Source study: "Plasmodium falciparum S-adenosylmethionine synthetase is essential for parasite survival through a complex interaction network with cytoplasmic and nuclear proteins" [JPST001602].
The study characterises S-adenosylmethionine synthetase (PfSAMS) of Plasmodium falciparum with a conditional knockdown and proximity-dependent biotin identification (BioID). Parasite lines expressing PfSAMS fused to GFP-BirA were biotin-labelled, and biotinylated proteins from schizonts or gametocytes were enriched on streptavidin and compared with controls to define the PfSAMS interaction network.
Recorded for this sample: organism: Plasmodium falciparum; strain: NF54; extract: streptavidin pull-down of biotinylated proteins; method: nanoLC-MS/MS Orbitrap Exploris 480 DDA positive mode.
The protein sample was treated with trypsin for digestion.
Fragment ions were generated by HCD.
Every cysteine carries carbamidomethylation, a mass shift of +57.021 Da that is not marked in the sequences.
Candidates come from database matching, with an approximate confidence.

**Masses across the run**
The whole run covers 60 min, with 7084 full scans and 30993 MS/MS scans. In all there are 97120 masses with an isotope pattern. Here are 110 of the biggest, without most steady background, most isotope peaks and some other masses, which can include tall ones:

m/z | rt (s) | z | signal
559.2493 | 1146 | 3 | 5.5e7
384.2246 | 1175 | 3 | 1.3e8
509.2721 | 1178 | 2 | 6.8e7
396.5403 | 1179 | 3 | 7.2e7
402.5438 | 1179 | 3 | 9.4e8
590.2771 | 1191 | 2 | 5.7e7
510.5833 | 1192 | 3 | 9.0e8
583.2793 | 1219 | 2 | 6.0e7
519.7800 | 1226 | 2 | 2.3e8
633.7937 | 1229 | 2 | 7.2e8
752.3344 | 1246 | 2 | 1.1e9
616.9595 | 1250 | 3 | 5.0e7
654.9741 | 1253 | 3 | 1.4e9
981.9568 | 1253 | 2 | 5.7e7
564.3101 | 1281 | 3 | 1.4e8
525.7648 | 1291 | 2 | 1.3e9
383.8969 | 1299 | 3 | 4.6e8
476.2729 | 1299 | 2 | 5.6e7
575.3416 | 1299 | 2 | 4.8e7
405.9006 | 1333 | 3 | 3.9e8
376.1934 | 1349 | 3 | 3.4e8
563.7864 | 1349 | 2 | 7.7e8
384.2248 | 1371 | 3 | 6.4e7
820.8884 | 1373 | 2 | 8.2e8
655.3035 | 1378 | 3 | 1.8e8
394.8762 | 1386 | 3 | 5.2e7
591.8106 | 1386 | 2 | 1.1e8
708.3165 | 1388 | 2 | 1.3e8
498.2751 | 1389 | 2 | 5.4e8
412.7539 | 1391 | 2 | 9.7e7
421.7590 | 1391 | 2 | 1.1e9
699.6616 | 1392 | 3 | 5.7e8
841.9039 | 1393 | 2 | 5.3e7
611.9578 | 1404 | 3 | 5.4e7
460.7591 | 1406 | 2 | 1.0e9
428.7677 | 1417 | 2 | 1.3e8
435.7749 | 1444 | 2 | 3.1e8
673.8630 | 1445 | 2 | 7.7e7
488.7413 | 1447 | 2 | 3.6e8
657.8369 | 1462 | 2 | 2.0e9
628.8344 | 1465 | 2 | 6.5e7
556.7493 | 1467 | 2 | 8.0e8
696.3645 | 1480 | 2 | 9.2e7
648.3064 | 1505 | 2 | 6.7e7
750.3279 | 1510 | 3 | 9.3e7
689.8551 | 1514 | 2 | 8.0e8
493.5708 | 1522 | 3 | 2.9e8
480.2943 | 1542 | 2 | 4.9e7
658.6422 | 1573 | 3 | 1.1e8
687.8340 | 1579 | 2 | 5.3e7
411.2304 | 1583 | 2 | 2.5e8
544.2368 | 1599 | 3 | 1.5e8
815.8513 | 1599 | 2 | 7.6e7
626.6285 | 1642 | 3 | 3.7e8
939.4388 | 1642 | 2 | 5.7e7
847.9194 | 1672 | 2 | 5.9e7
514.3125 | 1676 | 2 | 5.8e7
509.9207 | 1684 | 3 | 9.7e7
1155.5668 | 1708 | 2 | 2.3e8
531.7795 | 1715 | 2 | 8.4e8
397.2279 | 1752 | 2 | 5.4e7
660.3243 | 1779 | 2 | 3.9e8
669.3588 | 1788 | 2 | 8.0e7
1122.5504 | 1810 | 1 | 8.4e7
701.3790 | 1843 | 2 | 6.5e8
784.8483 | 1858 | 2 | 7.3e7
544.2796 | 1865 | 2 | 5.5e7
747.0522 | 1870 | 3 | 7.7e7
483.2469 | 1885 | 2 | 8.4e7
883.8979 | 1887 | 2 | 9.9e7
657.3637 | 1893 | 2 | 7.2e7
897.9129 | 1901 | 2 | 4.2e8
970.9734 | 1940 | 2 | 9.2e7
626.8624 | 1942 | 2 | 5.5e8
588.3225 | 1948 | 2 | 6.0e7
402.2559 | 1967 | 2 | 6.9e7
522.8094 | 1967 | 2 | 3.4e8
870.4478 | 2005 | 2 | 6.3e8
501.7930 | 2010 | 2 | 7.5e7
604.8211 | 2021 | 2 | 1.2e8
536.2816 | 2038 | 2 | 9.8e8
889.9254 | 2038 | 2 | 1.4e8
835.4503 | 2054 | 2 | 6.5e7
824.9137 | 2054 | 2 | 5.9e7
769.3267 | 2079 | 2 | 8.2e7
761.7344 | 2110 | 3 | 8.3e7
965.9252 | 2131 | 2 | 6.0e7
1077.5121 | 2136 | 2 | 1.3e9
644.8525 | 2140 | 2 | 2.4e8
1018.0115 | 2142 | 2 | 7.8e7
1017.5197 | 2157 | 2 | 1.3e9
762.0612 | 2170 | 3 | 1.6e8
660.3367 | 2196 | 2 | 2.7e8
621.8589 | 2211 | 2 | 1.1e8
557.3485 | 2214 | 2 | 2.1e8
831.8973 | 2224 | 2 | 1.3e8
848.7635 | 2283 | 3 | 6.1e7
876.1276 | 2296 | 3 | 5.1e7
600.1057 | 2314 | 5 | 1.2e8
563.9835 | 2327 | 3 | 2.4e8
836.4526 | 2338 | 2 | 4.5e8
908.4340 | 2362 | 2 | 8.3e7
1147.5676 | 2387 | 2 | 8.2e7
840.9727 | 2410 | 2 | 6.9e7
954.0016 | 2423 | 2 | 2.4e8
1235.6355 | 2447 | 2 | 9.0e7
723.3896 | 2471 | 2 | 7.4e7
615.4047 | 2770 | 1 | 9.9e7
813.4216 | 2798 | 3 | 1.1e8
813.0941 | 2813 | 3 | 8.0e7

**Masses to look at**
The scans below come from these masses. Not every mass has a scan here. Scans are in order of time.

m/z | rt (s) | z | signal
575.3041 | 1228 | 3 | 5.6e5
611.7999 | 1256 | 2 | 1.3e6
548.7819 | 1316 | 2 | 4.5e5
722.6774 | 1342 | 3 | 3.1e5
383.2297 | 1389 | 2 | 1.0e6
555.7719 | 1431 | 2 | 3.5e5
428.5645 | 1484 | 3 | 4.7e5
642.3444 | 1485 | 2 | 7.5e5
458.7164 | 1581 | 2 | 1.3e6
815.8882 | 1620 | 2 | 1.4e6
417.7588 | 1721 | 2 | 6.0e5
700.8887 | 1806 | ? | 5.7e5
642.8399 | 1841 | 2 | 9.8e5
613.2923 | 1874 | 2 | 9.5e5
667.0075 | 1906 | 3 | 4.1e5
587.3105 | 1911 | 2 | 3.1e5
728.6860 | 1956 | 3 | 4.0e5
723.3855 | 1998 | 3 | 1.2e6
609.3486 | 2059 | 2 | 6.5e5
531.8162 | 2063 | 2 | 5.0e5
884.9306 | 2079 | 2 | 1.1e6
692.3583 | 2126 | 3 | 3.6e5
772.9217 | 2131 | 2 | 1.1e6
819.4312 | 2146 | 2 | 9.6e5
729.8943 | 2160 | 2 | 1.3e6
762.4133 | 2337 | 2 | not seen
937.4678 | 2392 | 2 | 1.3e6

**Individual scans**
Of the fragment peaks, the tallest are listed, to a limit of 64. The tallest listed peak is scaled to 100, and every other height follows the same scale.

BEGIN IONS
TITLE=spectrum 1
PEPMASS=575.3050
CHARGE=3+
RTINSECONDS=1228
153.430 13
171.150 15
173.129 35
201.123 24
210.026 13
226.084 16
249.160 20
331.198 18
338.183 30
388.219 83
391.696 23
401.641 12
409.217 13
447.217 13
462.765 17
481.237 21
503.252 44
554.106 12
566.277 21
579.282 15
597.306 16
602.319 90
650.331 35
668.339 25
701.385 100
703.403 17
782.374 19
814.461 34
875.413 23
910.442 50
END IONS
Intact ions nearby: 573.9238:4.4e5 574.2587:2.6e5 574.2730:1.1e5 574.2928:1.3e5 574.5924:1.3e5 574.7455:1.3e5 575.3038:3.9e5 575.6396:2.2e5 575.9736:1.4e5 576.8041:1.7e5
Proposed peptides:
- TVHASTANQLVVDGPSK (99%)
Matched peaks: 173.129: a2, 201.123: b2, 331.198: y3, 338.183: b3, 388.219: y4, 391.696: b8++, 409.217: b4, 447.217: b9-NH3++, 462.765: y9-H2O++, 503.252: y5, 579.282: b6-H2O, 597.306: b6, 602.319: y6, 650.331: b7-H2O, 668.339: b7, 701.385: y7, 782.374: b8, 814.461: y8, 910.442: b9

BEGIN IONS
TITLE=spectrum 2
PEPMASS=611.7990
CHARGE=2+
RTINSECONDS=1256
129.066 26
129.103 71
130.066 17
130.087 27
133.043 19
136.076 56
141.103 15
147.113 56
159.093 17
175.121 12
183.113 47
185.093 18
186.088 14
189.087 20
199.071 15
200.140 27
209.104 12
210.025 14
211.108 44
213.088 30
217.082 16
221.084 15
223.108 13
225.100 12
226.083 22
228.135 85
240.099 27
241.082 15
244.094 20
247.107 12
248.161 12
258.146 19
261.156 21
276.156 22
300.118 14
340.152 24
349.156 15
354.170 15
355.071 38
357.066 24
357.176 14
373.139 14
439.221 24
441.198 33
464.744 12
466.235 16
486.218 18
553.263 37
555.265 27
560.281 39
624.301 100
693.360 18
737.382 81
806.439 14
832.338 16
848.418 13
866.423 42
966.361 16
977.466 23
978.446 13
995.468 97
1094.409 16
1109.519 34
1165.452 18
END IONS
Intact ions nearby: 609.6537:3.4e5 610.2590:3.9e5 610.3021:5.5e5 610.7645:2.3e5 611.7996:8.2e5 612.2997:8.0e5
Proposed peptides:
- LNEEIANYEK (90%)
Matched peaks: 129.103: y1-H2O, 130.087: y1-NH3, 136.076: Imm-Y, 147.113: y1, 186.088: internal-AN, 200.140: a2, 211.108: b2-NH3, 226.083: internal-NE-H2O, 228.135: b2, 244.094: internal-NE, 258.146: y2-H2O, 276.156: y2, 340.152: b3-NH3, 357.176: b3, 373.139: internal-NEE, 439.221: y3, 486.218: b4, 553.263: y4, 555.265: y9++, 624.301: y5, 737.382: y6, 848.418: y7-H2O, 866.423: y7, 977.466: y8-H2O, 978.446: y8-NH3, 995.468: y8, 1109.519: y9

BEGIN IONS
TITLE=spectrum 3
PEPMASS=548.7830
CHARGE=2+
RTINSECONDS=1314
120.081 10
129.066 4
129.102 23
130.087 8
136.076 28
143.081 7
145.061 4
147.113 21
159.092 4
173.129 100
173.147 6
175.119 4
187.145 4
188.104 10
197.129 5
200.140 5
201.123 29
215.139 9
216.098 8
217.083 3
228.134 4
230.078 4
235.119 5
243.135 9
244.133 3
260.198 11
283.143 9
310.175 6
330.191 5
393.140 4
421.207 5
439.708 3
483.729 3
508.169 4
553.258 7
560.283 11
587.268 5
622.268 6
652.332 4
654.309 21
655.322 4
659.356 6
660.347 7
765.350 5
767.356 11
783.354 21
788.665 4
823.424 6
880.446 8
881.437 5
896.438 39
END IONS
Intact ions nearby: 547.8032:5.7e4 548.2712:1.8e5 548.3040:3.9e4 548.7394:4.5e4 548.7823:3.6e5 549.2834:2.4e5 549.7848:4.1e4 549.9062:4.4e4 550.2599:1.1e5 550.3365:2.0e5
Proposed peptides:
- SILETDQYK (99%)
Matched peaks: 129.102: y1-H2O, 130.087: y1-NH3, 136.076: Imm-Y, 147.113: y1, 173.129: a2, 201.123: b2, 215.139: internal-LE-CO, 217.083: internal-TD, 243.135: internal-LE, 310.175: y2, 421.207: y3-NH3, 553.258: y4, 654.309: y5, 765.350: y6-H2O, 783.354: y6, 896.438: y7

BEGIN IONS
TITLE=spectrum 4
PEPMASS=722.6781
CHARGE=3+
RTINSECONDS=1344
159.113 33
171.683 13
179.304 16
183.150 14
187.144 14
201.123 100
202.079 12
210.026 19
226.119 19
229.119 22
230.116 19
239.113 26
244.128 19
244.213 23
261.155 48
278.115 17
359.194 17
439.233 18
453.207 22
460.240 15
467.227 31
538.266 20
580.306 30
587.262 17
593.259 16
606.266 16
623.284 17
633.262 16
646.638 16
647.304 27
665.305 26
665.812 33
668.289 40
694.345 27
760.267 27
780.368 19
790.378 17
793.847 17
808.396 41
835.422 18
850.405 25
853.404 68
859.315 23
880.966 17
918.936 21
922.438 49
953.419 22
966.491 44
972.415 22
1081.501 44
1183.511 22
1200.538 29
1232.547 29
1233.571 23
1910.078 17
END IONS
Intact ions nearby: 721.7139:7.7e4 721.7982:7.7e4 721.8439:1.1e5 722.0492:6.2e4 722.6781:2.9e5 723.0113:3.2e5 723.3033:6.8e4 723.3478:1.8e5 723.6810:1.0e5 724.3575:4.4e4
Proposed peptides:
- DITHINNNYDIGKDEYNK (99%)
Matched peaks: 201.123: a2, 229.119: b2, 239.113: internal-TH, 244.128: y2-NH3, 261.155: y2, 278.115: internal-NY, 439.233: a4, 453.207: b8-NH3++, 467.227: b4, 580.306: b5, 646.638: y16+++, 668.289: y5, 694.345: b6, 790.378: b7-H2O, 793.847: y13++, 808.396: b7, 850.405: y14++, 853.404: y7, 918.936: y15++, 922.438: b8, 953.419: b16++, 966.491: y8, 1081.501: y9, 1183.511: b10-NH3, 1200.538: b10

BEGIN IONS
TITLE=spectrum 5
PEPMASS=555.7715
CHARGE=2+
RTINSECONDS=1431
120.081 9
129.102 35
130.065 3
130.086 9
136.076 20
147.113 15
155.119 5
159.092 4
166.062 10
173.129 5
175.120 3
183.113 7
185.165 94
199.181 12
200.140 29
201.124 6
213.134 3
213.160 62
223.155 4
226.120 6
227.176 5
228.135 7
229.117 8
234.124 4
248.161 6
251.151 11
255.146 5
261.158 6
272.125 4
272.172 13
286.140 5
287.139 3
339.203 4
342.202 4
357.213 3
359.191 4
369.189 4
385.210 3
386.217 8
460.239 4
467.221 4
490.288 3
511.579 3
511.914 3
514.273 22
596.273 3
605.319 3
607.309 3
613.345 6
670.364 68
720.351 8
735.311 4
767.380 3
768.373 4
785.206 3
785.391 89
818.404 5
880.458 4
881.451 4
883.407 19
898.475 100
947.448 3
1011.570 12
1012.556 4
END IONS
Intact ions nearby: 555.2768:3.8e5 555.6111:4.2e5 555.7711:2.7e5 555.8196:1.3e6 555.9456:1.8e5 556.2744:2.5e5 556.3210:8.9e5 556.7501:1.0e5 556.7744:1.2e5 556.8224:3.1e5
Proposed peptides:
- NLYDDIETK (90%)
Matched peaks: 129.102: y1-H2O, 130.086: y1-NH3, 136.076: Imm-Y, 147.113: y1, 200.140: a2, 228.135: b2, 248.161: y2, 359.191: y3-H2O, 490.288: y4, 605.319: y5, 883.407: y7

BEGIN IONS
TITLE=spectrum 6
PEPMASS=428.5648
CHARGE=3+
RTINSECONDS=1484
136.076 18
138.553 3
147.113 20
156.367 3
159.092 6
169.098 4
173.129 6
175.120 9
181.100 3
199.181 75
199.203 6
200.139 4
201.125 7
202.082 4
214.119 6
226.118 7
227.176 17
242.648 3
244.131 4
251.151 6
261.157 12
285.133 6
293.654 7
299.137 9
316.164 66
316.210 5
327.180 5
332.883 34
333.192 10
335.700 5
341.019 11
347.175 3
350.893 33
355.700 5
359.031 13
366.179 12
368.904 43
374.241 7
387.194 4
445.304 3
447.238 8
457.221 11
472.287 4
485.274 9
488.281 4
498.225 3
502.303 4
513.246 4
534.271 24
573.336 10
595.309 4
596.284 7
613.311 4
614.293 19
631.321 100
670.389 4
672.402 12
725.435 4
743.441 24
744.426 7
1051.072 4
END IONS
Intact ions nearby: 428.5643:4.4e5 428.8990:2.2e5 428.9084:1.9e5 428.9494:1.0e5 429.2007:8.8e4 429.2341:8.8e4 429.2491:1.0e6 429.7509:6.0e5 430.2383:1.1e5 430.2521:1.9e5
Proposed peptides:
- DIHFTPAQINK (99%)
Matched peaks: 147.113: y1, 201.125: a2, 244.131: y2-NH3, 261.157: y2, 327.180: y6-NH3++, 335.700: y6++, 347.175: b6-H2O++, 366.179: b3, 374.241: y3, 485.274: y4-NH3, 502.303: y4, 513.246: b4, 573.336: y5, 596.284: b5-H2O, 614.293: b5, 670.389: y6

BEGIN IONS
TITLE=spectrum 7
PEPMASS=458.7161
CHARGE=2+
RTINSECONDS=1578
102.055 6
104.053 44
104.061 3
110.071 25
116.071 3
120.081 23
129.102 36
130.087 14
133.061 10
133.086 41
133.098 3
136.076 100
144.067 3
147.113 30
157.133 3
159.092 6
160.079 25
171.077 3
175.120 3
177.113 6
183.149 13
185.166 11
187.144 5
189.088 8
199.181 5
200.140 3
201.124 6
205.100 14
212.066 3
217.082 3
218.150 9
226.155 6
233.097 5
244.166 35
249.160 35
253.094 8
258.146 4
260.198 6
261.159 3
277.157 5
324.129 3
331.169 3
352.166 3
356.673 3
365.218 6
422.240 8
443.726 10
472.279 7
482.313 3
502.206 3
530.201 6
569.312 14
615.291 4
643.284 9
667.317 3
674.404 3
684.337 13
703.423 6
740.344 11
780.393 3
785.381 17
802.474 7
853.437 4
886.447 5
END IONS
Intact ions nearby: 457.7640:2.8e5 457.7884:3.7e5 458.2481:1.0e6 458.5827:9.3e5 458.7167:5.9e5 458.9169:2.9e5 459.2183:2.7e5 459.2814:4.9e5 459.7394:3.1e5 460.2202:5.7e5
Proposed peptides:
- MTDFGFAK (99%)
Matched peaks: 104.053: Imm-M, 120.081: Imm-F, 129.102: y1-H2O, 130.087: y1-NH3, 147.113: y1, 200.140: y2-H2O, 201.124: y2-NH3, 205.100: a2, 218.150: y2, 233.097: b2, 352.166: internal-FGF, 365.218: y3, 422.240: y4, 569.312: y5, 667.317: y6-NH3, 684.337: y6, 785.381: y7

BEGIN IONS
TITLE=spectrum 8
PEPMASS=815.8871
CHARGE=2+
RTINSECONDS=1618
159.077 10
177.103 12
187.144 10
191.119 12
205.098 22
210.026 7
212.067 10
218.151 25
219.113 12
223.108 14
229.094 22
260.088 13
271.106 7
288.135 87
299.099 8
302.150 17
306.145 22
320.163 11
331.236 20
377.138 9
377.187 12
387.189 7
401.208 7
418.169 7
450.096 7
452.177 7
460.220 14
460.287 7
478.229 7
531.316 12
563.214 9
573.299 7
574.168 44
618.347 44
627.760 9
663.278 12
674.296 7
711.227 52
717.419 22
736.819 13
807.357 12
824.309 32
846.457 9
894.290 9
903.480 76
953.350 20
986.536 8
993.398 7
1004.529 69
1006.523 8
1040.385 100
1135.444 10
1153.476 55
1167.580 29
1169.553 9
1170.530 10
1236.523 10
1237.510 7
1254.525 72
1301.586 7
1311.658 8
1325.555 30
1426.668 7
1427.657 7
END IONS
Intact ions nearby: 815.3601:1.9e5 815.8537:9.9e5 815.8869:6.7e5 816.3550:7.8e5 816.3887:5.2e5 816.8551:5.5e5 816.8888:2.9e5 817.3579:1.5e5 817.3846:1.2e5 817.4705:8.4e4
Proposed peptides:
- FGN[Deamidated]GSYTGEVSAEIAK (99%)
Matched peaks: 177.103: a2, 205.098: b2, 218.151: y2, 260.088: internal-N[Deamidated]GS, 331.236: y3, 387.189: internal-TGEV, 531.316: y5, 618.347: y6, 717.419: y7, 846.457: y8, 903.480: y9, 1004.529: y10, 1153.476: b12-H2O, 1167.580: y11, 1311.658: y13, 1426.668: y14

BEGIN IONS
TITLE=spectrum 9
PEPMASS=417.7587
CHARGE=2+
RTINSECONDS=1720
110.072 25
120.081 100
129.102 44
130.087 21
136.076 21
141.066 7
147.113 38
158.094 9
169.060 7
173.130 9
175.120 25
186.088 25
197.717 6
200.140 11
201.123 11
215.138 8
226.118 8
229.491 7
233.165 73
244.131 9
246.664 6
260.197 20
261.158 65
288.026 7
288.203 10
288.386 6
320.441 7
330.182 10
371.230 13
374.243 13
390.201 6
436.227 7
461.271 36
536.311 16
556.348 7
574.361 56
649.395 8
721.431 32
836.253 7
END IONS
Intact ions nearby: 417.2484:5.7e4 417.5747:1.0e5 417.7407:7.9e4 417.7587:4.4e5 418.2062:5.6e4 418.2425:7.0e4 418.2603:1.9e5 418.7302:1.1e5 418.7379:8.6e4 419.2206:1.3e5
Proposed peptides:
- LFISVGAK (45%)
- IFISLNK (40%)
- other (15%)
The fragments do not clearly separate these candidates.
Matched peaks (best match): 120.081: Imm-F, 129.102: y1-H2O, 130.087: y1-NH3, 147.113: y1, 200.140: y2-H2O, 201.123: y2-NH3, 233.165: a2, 261.158: b2, 374.243: b3, 461.271: b4, 556.348: y6-H2O, 574.361: y6, 721.431: y7

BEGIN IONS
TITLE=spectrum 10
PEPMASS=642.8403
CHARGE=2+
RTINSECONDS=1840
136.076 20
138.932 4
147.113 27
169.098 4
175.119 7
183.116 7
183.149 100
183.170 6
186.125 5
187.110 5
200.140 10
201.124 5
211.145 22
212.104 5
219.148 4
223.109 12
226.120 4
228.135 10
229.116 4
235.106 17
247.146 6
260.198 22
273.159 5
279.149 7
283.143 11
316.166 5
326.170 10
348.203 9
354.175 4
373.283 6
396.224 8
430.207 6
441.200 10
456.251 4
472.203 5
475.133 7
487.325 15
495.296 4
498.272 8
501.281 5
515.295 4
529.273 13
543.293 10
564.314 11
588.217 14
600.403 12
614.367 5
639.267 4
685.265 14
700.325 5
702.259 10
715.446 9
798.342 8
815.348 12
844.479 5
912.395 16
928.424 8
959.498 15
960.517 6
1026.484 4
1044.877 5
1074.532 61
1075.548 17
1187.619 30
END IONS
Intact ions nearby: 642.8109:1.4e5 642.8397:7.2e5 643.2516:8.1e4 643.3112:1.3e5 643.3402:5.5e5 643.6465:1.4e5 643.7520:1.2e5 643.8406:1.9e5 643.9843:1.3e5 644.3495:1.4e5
Proposed peptides:
- PLDDEDINILK (90%)
Matched peaks: 147.113: y1, 183.149: a2, 200.140: internal-IN-CO, 201.124: internal-LD-CO, 211.145: b2, 228.135: internal-IN, 229.116: internal-LD, 260.198: y2, 326.170: b3, 373.283: y3, 441.200: b4, 472.203: internal-EDIN, 475.133: internal-DDED, 487.325: y4, 600.403: y5, 685.265: b6, 715.446: y6, 798.342: b7, 844.479: y7, 912.395: b8, 959.498: y8, 1074.532: y9, 1187.619: y10

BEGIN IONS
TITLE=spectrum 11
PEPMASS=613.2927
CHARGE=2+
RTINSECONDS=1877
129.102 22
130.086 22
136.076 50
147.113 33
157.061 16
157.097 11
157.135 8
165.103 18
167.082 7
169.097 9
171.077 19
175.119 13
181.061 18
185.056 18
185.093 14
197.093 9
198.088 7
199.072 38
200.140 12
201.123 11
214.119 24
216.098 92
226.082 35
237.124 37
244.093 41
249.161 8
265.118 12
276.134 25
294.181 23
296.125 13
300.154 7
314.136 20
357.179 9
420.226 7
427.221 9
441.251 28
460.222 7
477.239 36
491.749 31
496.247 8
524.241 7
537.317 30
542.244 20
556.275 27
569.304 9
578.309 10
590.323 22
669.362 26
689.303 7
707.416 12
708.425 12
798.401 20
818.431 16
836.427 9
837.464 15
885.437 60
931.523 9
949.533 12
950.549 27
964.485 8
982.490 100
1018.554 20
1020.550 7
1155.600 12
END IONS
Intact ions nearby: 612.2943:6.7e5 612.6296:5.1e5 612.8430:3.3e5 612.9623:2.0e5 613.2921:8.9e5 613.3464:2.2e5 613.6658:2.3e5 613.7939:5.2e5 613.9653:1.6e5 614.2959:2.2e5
Proposed peptides:
- NEPSEIDFFK (99%)
Matched peaks: 129.102: y1-H2O, 130.086: y1-NH3, 147.113: y1, 157.097: internal-PS-CO, 167.082: internal-PS-H2O, 185.093: internal-PS, 216.098: a2, 226.082: b2-H2O, 244.093: b2, 294.181: y2, 296.125: internal-EPS-H2O, 314.136: internal-EPS, 427.221: internal-PSEI, 441.251: y3, 491.749: y8++, 542.244: internal-PSEID, 556.275: y4, 669.362: y5, 798.401: y6, 885.437: y7, 964.485: y8-H2O, 982.490: y8
Apparently also in the isolation window: VNIQDIHSIEVLGGSTR (3+), giving 175.119: y1, 214.119: b2, 477.239: y5, 590.323: y6, 931.523: y9, 1018.554: y10, 1020.550: b9

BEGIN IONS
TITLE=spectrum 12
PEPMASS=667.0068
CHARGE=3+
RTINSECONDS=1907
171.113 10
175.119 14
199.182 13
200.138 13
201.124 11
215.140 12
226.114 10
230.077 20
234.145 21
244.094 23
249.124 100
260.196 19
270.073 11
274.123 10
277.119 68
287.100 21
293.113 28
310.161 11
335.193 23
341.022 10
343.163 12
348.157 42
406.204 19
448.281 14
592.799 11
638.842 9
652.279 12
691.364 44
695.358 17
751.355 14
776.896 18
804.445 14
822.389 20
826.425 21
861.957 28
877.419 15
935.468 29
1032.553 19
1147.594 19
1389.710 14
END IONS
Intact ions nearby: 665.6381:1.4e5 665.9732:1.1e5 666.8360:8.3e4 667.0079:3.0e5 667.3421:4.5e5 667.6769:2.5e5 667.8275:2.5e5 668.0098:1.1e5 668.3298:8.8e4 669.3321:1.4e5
Proposed peptides:
- FEAVYNKDDLINEITSK (99%)
Matched peaks: 171.113: internal-AV, 215.140: internal-IT, 234.145: y2, 244.094: internal-NE, 249.124: a2, 277.119: b2, 335.193: y3, 348.157: b3, 448.281: y4, 691.364: y6, 695.358: y12++, 776.896: y13++, 804.445: y7, 826.425: y14++, 861.957: y15++, 1032.553: y9, 1147.594: y10, 1389.710: y12

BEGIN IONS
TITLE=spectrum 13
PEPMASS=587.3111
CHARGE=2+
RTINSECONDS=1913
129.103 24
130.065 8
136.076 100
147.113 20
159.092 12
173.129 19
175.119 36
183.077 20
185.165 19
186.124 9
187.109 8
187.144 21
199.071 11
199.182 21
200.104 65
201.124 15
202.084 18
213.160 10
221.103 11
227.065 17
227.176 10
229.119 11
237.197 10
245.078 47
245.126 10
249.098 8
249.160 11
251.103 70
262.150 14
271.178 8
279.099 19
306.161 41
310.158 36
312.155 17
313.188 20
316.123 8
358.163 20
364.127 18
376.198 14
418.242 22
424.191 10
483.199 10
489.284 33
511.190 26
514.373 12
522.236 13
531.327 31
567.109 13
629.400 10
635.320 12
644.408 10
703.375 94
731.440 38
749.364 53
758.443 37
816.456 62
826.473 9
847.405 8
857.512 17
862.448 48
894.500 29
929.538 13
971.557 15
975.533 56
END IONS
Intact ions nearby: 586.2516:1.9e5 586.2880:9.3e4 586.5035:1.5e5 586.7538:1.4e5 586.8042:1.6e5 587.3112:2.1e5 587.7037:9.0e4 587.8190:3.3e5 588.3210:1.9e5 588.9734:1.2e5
Proposed peptides:
- EDIIDVINSR (99%)
Matched peaks: 175.119: y1, 227.065: b2-H2O, 245.078: b2, 245.126: y2-NH3, 262.150: y2, 358.163: b3, 376.198: y3, 489.284: y4, 703.375: y6, 816.456: y7, 929.538: y8
Apparently also in the isolation window: DYYSILGVSR (2+), giving 279.099: b2, 418.242: y4, 531.327: y5, 644.408: y6, 731.440: y7

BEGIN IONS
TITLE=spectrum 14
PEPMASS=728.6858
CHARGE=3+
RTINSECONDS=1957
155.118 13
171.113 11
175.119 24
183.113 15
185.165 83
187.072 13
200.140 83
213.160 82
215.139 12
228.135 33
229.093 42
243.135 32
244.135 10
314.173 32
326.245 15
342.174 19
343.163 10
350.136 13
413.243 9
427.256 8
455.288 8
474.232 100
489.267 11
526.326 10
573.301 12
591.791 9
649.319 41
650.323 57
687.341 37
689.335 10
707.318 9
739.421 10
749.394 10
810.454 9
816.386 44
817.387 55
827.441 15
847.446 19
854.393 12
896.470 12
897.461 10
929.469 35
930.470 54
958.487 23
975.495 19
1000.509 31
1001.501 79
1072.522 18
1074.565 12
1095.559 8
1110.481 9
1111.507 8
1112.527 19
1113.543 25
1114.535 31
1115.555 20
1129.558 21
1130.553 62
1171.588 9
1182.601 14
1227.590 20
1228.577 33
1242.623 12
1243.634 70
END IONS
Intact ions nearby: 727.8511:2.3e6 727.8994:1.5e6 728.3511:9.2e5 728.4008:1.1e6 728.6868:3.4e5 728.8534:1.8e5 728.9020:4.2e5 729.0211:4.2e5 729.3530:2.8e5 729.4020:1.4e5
Proposed peptides:
- TPNDDKYEFVQDTEELIK (60%)
- other (40%)
Matched peaks: 171.113: a2, 847.446: y7, 958.487: y8-NH3, 975.495: y8, 1074.565: y9, 1110.481: b9
Apparently also in the isolation window: LVLEALENVPSDR (2+), giving 175.119: y1, 213.160: b2, 326.245: b3, 455.288: b4, 474.232: y4, 526.326: b5, 573.301: y5, 687.341: y6, 816.386: y7, 929.469: y8, 1000.509: y9

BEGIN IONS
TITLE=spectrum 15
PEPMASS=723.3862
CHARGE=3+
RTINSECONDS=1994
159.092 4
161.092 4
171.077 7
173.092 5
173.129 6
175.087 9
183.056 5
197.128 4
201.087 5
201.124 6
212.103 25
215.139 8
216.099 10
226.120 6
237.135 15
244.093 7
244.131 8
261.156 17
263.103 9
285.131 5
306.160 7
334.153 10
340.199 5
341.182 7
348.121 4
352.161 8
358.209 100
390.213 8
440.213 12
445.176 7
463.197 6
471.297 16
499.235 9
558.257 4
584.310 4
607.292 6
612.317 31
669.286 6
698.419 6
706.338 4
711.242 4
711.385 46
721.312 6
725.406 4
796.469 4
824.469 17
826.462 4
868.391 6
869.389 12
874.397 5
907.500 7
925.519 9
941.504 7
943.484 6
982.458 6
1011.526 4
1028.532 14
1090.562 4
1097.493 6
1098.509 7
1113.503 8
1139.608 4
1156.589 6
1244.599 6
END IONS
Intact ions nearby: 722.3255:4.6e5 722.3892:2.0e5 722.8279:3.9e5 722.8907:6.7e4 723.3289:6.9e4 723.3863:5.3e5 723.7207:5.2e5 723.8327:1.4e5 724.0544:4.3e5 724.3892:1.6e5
Proposed peptides:
- VHDFLVLTSQSNENLLPNK (99%)
Matched peaks: 197.128: internal-LT-H2O, 212.103: internal-PN, 215.139: internal-LT, 216.099: internal-SQ, 237.135: b2, 244.093: internal-NE, 244.131: y2-NH3, 261.156: y2, 263.103: internal-DF, 334.153: b3-H2O, 340.199: y3-H2O, 341.182: y3-NH3, 352.161: b3, 358.209: y3, 471.297: y4, 499.235: b4, 612.317: b5, 698.419: y6, 711.385: b6, 796.469: a7, 824.469: b7, 826.462: y15-H2O++, 907.500: b8-H2O, 925.519: b8, 941.504: y8, 1011.526: b18++, 1028.532: y9, 1156.589: y10

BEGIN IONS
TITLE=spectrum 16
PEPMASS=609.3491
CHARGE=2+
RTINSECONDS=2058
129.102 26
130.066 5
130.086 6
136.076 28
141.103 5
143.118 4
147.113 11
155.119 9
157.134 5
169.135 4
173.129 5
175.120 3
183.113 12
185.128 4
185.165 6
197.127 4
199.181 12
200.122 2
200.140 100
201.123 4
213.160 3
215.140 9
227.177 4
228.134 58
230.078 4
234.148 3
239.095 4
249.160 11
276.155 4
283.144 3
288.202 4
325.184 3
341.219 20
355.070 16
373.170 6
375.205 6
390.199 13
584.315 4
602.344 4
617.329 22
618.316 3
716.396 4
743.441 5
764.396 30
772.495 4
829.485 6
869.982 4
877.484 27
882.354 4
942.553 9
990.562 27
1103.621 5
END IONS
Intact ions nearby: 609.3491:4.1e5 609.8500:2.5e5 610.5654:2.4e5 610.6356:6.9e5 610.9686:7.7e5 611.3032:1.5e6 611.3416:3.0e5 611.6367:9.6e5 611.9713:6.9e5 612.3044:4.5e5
Proposed peptides:
- NIIIFGGINEK (99%)
Matched peaks: 129.102: y1-H2O, 130.086: y1-NH3, 147.113: y1, 199.181: internal-II-CO, 200.140: a2, 227.177: internal-II, 228.134: b2, 276.155: y2, 341.219: b3, 373.170: y3-NH3, 375.205: internal-IFGG, 390.199: y3, 617.329: y6, 764.396: y7, 877.484: y8, 942.553: b9, 990.562: y9

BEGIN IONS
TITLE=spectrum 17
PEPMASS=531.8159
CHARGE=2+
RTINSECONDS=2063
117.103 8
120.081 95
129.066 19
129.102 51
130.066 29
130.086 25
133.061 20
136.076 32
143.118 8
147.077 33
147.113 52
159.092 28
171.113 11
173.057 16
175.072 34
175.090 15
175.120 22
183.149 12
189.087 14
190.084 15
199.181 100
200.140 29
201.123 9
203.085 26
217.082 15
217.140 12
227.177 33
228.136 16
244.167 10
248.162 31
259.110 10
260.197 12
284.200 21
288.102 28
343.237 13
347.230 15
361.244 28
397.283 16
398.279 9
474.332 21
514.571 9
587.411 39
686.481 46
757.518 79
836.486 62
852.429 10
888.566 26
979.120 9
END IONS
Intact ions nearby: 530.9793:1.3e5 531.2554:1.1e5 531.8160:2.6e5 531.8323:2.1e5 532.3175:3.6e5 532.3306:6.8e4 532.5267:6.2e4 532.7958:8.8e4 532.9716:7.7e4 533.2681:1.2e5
Proposed peptides:
- SSMAVLLLTK (99%)
Matched peaks: 129.102: y1-H2O, 130.086: y1-NH3, 147.077: a2, 147.113: y1, 175.072: b2, 248.162: y2, 284.200: internal-AVL, 288.102: b3-H2O, 343.237: y3-H2O, 361.244: y3, 397.283: internal-AVLL, 474.332: y4, 587.411: y5, 686.481: y6, 757.518: y7, 888.566: y8

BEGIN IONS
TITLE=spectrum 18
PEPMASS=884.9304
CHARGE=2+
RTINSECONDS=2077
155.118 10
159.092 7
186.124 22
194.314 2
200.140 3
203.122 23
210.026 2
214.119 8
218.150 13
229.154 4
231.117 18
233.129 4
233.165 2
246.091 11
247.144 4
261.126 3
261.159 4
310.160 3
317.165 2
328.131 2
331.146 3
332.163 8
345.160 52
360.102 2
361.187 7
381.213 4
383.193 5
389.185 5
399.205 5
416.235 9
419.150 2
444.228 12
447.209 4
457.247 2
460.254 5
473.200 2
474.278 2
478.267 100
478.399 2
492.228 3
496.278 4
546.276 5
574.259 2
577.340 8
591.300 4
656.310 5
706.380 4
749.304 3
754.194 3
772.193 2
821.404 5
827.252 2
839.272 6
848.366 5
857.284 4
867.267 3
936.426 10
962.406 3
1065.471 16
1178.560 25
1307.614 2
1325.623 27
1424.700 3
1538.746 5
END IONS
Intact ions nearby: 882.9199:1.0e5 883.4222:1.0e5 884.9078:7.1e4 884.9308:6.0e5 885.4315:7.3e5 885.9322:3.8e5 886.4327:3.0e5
Proposed peptides:
- VMNVFLEDDEVPYAK (99%)
Matched peaks: 186.124: internal-NV-CO, 200.140: y2-H2O, 203.122: a2, 214.119: internal-NV, 218.150: y2, 231.117: b2, 233.129: internal-PY-CO, 233.165: internal-FL-CO, 246.091: internal-MN, 247.144: internal-VF, 261.126: internal-PY, 261.159: internal-FL, 317.165: a3, 328.131: b3-NH3, 332.163: internal-PYA, 345.160: b3, 360.102: internal-EDD, 361.187: internal-NVF, 381.213: y3, 416.235: a4, 444.228: b4, 460.254: y4-H2O, 478.267: y4, 492.228: internal-MNVF, 577.340: y5, 591.300: b5, 706.380: y6, 821.404: y7, 936.426: y8, 1065.471: y9, 1178.560: y10, 1307.614: y11-H2O, 1325.623: y11, 1424.700: y12, 1538.746: y13

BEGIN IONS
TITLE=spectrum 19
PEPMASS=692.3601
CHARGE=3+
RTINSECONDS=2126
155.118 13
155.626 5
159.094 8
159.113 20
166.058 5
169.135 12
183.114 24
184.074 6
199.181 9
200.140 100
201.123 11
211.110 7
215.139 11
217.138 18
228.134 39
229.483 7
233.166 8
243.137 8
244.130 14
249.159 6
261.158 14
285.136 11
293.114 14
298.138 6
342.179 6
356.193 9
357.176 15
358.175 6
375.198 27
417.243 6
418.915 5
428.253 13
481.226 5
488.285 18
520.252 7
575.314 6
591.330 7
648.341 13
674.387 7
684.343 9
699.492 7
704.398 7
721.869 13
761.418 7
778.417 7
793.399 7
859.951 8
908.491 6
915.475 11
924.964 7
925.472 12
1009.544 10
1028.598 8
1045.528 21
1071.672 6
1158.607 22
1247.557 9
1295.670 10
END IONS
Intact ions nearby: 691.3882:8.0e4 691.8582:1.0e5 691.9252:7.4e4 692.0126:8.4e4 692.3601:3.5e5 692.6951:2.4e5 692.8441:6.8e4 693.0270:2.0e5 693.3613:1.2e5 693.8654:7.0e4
Proposed peptides:
- NLEYIFHLSNENIINNK (99%)
Matched peaks: 183.114: internal-LS-H2O, 200.140: a2, 201.123: internal-LS, 211.110: b2-NH3, 228.134: b2, 244.130: y2-NH3, 261.158: y2, 285.136: internal-FH, 293.114: internal-EY, 342.179: internal-INN, 357.176: b3, 358.175: y3-NH3, 375.198: y3, 488.285: y4, 648.341: y11++, 721.869: y12++, 778.417: y13++, 859.951: y14++, 915.475: y15-H2O++, 1045.528: y9, 1158.607: y10, 1295.670: y11
Apparently also in the isolation window: IMETFSVFPSPK (2+), giving 428.253: y4, 674.387: y6, 761.418: y7, 908.491: y8

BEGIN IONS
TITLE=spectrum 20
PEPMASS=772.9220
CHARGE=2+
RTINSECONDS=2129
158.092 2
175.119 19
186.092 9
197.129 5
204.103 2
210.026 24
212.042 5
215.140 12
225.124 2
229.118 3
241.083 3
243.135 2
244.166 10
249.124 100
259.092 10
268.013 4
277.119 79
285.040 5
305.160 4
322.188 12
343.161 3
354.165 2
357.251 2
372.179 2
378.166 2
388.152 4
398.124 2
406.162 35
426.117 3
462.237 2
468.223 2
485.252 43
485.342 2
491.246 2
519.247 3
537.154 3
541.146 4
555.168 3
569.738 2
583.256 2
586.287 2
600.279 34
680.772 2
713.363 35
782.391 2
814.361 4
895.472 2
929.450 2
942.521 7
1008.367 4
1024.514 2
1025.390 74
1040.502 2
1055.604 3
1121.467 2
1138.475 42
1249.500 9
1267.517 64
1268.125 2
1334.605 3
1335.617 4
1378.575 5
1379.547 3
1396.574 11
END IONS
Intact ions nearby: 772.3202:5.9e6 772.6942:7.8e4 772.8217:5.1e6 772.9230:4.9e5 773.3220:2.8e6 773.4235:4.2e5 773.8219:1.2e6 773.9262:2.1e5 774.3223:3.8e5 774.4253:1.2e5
Proposed peptides:
- LDNFLTQNIEIPK (90%)
Matched peaks: 229.118: b2, 244.166: y2, 343.161: b3, 357.251: y3, 586.287: b5-NH3, 929.450: b8-NH3, 942.521: y8, 1055.604: y9

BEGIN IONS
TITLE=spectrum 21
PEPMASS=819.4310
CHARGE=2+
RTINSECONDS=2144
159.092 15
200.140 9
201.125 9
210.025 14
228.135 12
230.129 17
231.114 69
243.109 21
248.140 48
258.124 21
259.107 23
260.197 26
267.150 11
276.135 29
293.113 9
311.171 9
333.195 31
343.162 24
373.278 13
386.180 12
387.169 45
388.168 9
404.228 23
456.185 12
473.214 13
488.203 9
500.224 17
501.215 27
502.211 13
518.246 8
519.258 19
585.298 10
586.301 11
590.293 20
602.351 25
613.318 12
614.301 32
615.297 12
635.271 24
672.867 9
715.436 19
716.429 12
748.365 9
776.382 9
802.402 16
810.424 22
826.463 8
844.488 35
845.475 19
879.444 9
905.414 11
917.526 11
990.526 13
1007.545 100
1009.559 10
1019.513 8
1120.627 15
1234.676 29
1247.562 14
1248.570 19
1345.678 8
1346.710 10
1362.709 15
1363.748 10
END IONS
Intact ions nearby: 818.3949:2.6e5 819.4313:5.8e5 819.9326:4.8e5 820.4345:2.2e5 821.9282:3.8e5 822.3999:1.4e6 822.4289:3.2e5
Proposed peptides:
- QFQNIYEINDIIK (99%)
Matched peaks: 200.140: internal-NI-CO, 228.135: internal-NI, 243.109: internal-QN, 248.140: a2, 258.124: b2-H2O, 259.107: b2-NH3, 260.197: y2, 276.135: b2, 293.113: internal-YE, 343.162: internal-IND, 373.278: y3, 386.180: b3-H2O, 387.169: b3-NH3, 500.224: b4-H2O, 501.215: b4-NH3, 518.246: b4, 519.258: internal-QNIY, 602.351: y5, 613.318: b5-H2O, 614.301: b5-NH3, 672.867: y11-H2O++, 715.436: y6, 776.382: b6-H2O, 810.424: prec-H2O++, 826.463: y7-H2O, 844.488: y7, 905.414: b7-H2O, 990.526: y8-NH3, 1007.545: y8, 1120.627: y9, 1234.676: y10, 1247.562: b10-H2O, 1248.570: b10-NH3, 1362.709: y11

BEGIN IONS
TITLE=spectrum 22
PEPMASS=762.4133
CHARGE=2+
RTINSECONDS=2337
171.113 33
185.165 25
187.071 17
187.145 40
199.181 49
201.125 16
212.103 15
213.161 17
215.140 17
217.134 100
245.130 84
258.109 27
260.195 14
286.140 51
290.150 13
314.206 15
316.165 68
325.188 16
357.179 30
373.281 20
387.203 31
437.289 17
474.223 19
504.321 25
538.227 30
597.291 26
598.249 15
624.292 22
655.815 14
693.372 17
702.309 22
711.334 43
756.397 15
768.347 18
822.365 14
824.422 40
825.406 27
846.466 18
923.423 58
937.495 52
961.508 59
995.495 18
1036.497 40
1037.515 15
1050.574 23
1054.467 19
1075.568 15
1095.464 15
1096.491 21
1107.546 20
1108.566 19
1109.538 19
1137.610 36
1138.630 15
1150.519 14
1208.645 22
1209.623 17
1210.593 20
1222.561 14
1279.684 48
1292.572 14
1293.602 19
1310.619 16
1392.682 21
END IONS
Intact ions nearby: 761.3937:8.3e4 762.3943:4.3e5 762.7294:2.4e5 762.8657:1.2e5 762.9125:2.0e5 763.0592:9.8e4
Proposed peptides:
- PFAASIIISSFNEK (99%)
Matched peaks: 217.134: a2, 245.130: b2, 290.150: internal-FAA, 314.206: internal-SII, 316.165: b3, 387.203: b4, 624.292: y5, 711.334: y6, 824.422: y7, 937.495: y8, 1050.574: y9, 1137.610: y10, 1208.645: y11, 1279.684: y12

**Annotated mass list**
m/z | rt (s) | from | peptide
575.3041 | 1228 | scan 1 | TVHASTANQLVVDGPSK
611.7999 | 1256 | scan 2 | LNEEIANYEK
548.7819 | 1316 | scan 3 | SILETDQYK
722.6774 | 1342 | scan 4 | DITHINNNYDIGKDEYNK
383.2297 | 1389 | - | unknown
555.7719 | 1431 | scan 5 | NLYDDIETK
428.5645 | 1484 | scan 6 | DIHFTPAQINK
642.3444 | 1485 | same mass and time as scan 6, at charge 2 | DIHFTPAQINK
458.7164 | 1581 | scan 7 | MTDFGFAK
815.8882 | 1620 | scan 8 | FGN[Deamidated]GSYTGEVSAEIAK
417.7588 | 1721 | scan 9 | LFISVGAK (only a guess)
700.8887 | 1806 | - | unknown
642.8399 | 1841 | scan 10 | PLDDEDINILK
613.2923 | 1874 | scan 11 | NEPSEIDFFK
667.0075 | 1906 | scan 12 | FEAVYNKDDLINEITSK
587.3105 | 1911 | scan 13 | EDIIDVINSR
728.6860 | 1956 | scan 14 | TPNDDKYEFVQDTEELIK (uncertain)
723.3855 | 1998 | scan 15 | VHDFLVLTSQSNENLLPNK
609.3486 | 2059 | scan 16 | NIIIFGGINEK
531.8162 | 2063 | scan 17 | SSMAVLLLTK
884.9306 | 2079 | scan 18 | VMNVFLEDDEVPYAK
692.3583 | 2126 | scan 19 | NLEYIFHLSNENIINNK
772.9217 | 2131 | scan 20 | LDNFLTQNIEIPK
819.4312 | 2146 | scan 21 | QFQNIYEINDIIK
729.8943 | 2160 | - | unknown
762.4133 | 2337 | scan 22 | PFAASIIISSFNEK
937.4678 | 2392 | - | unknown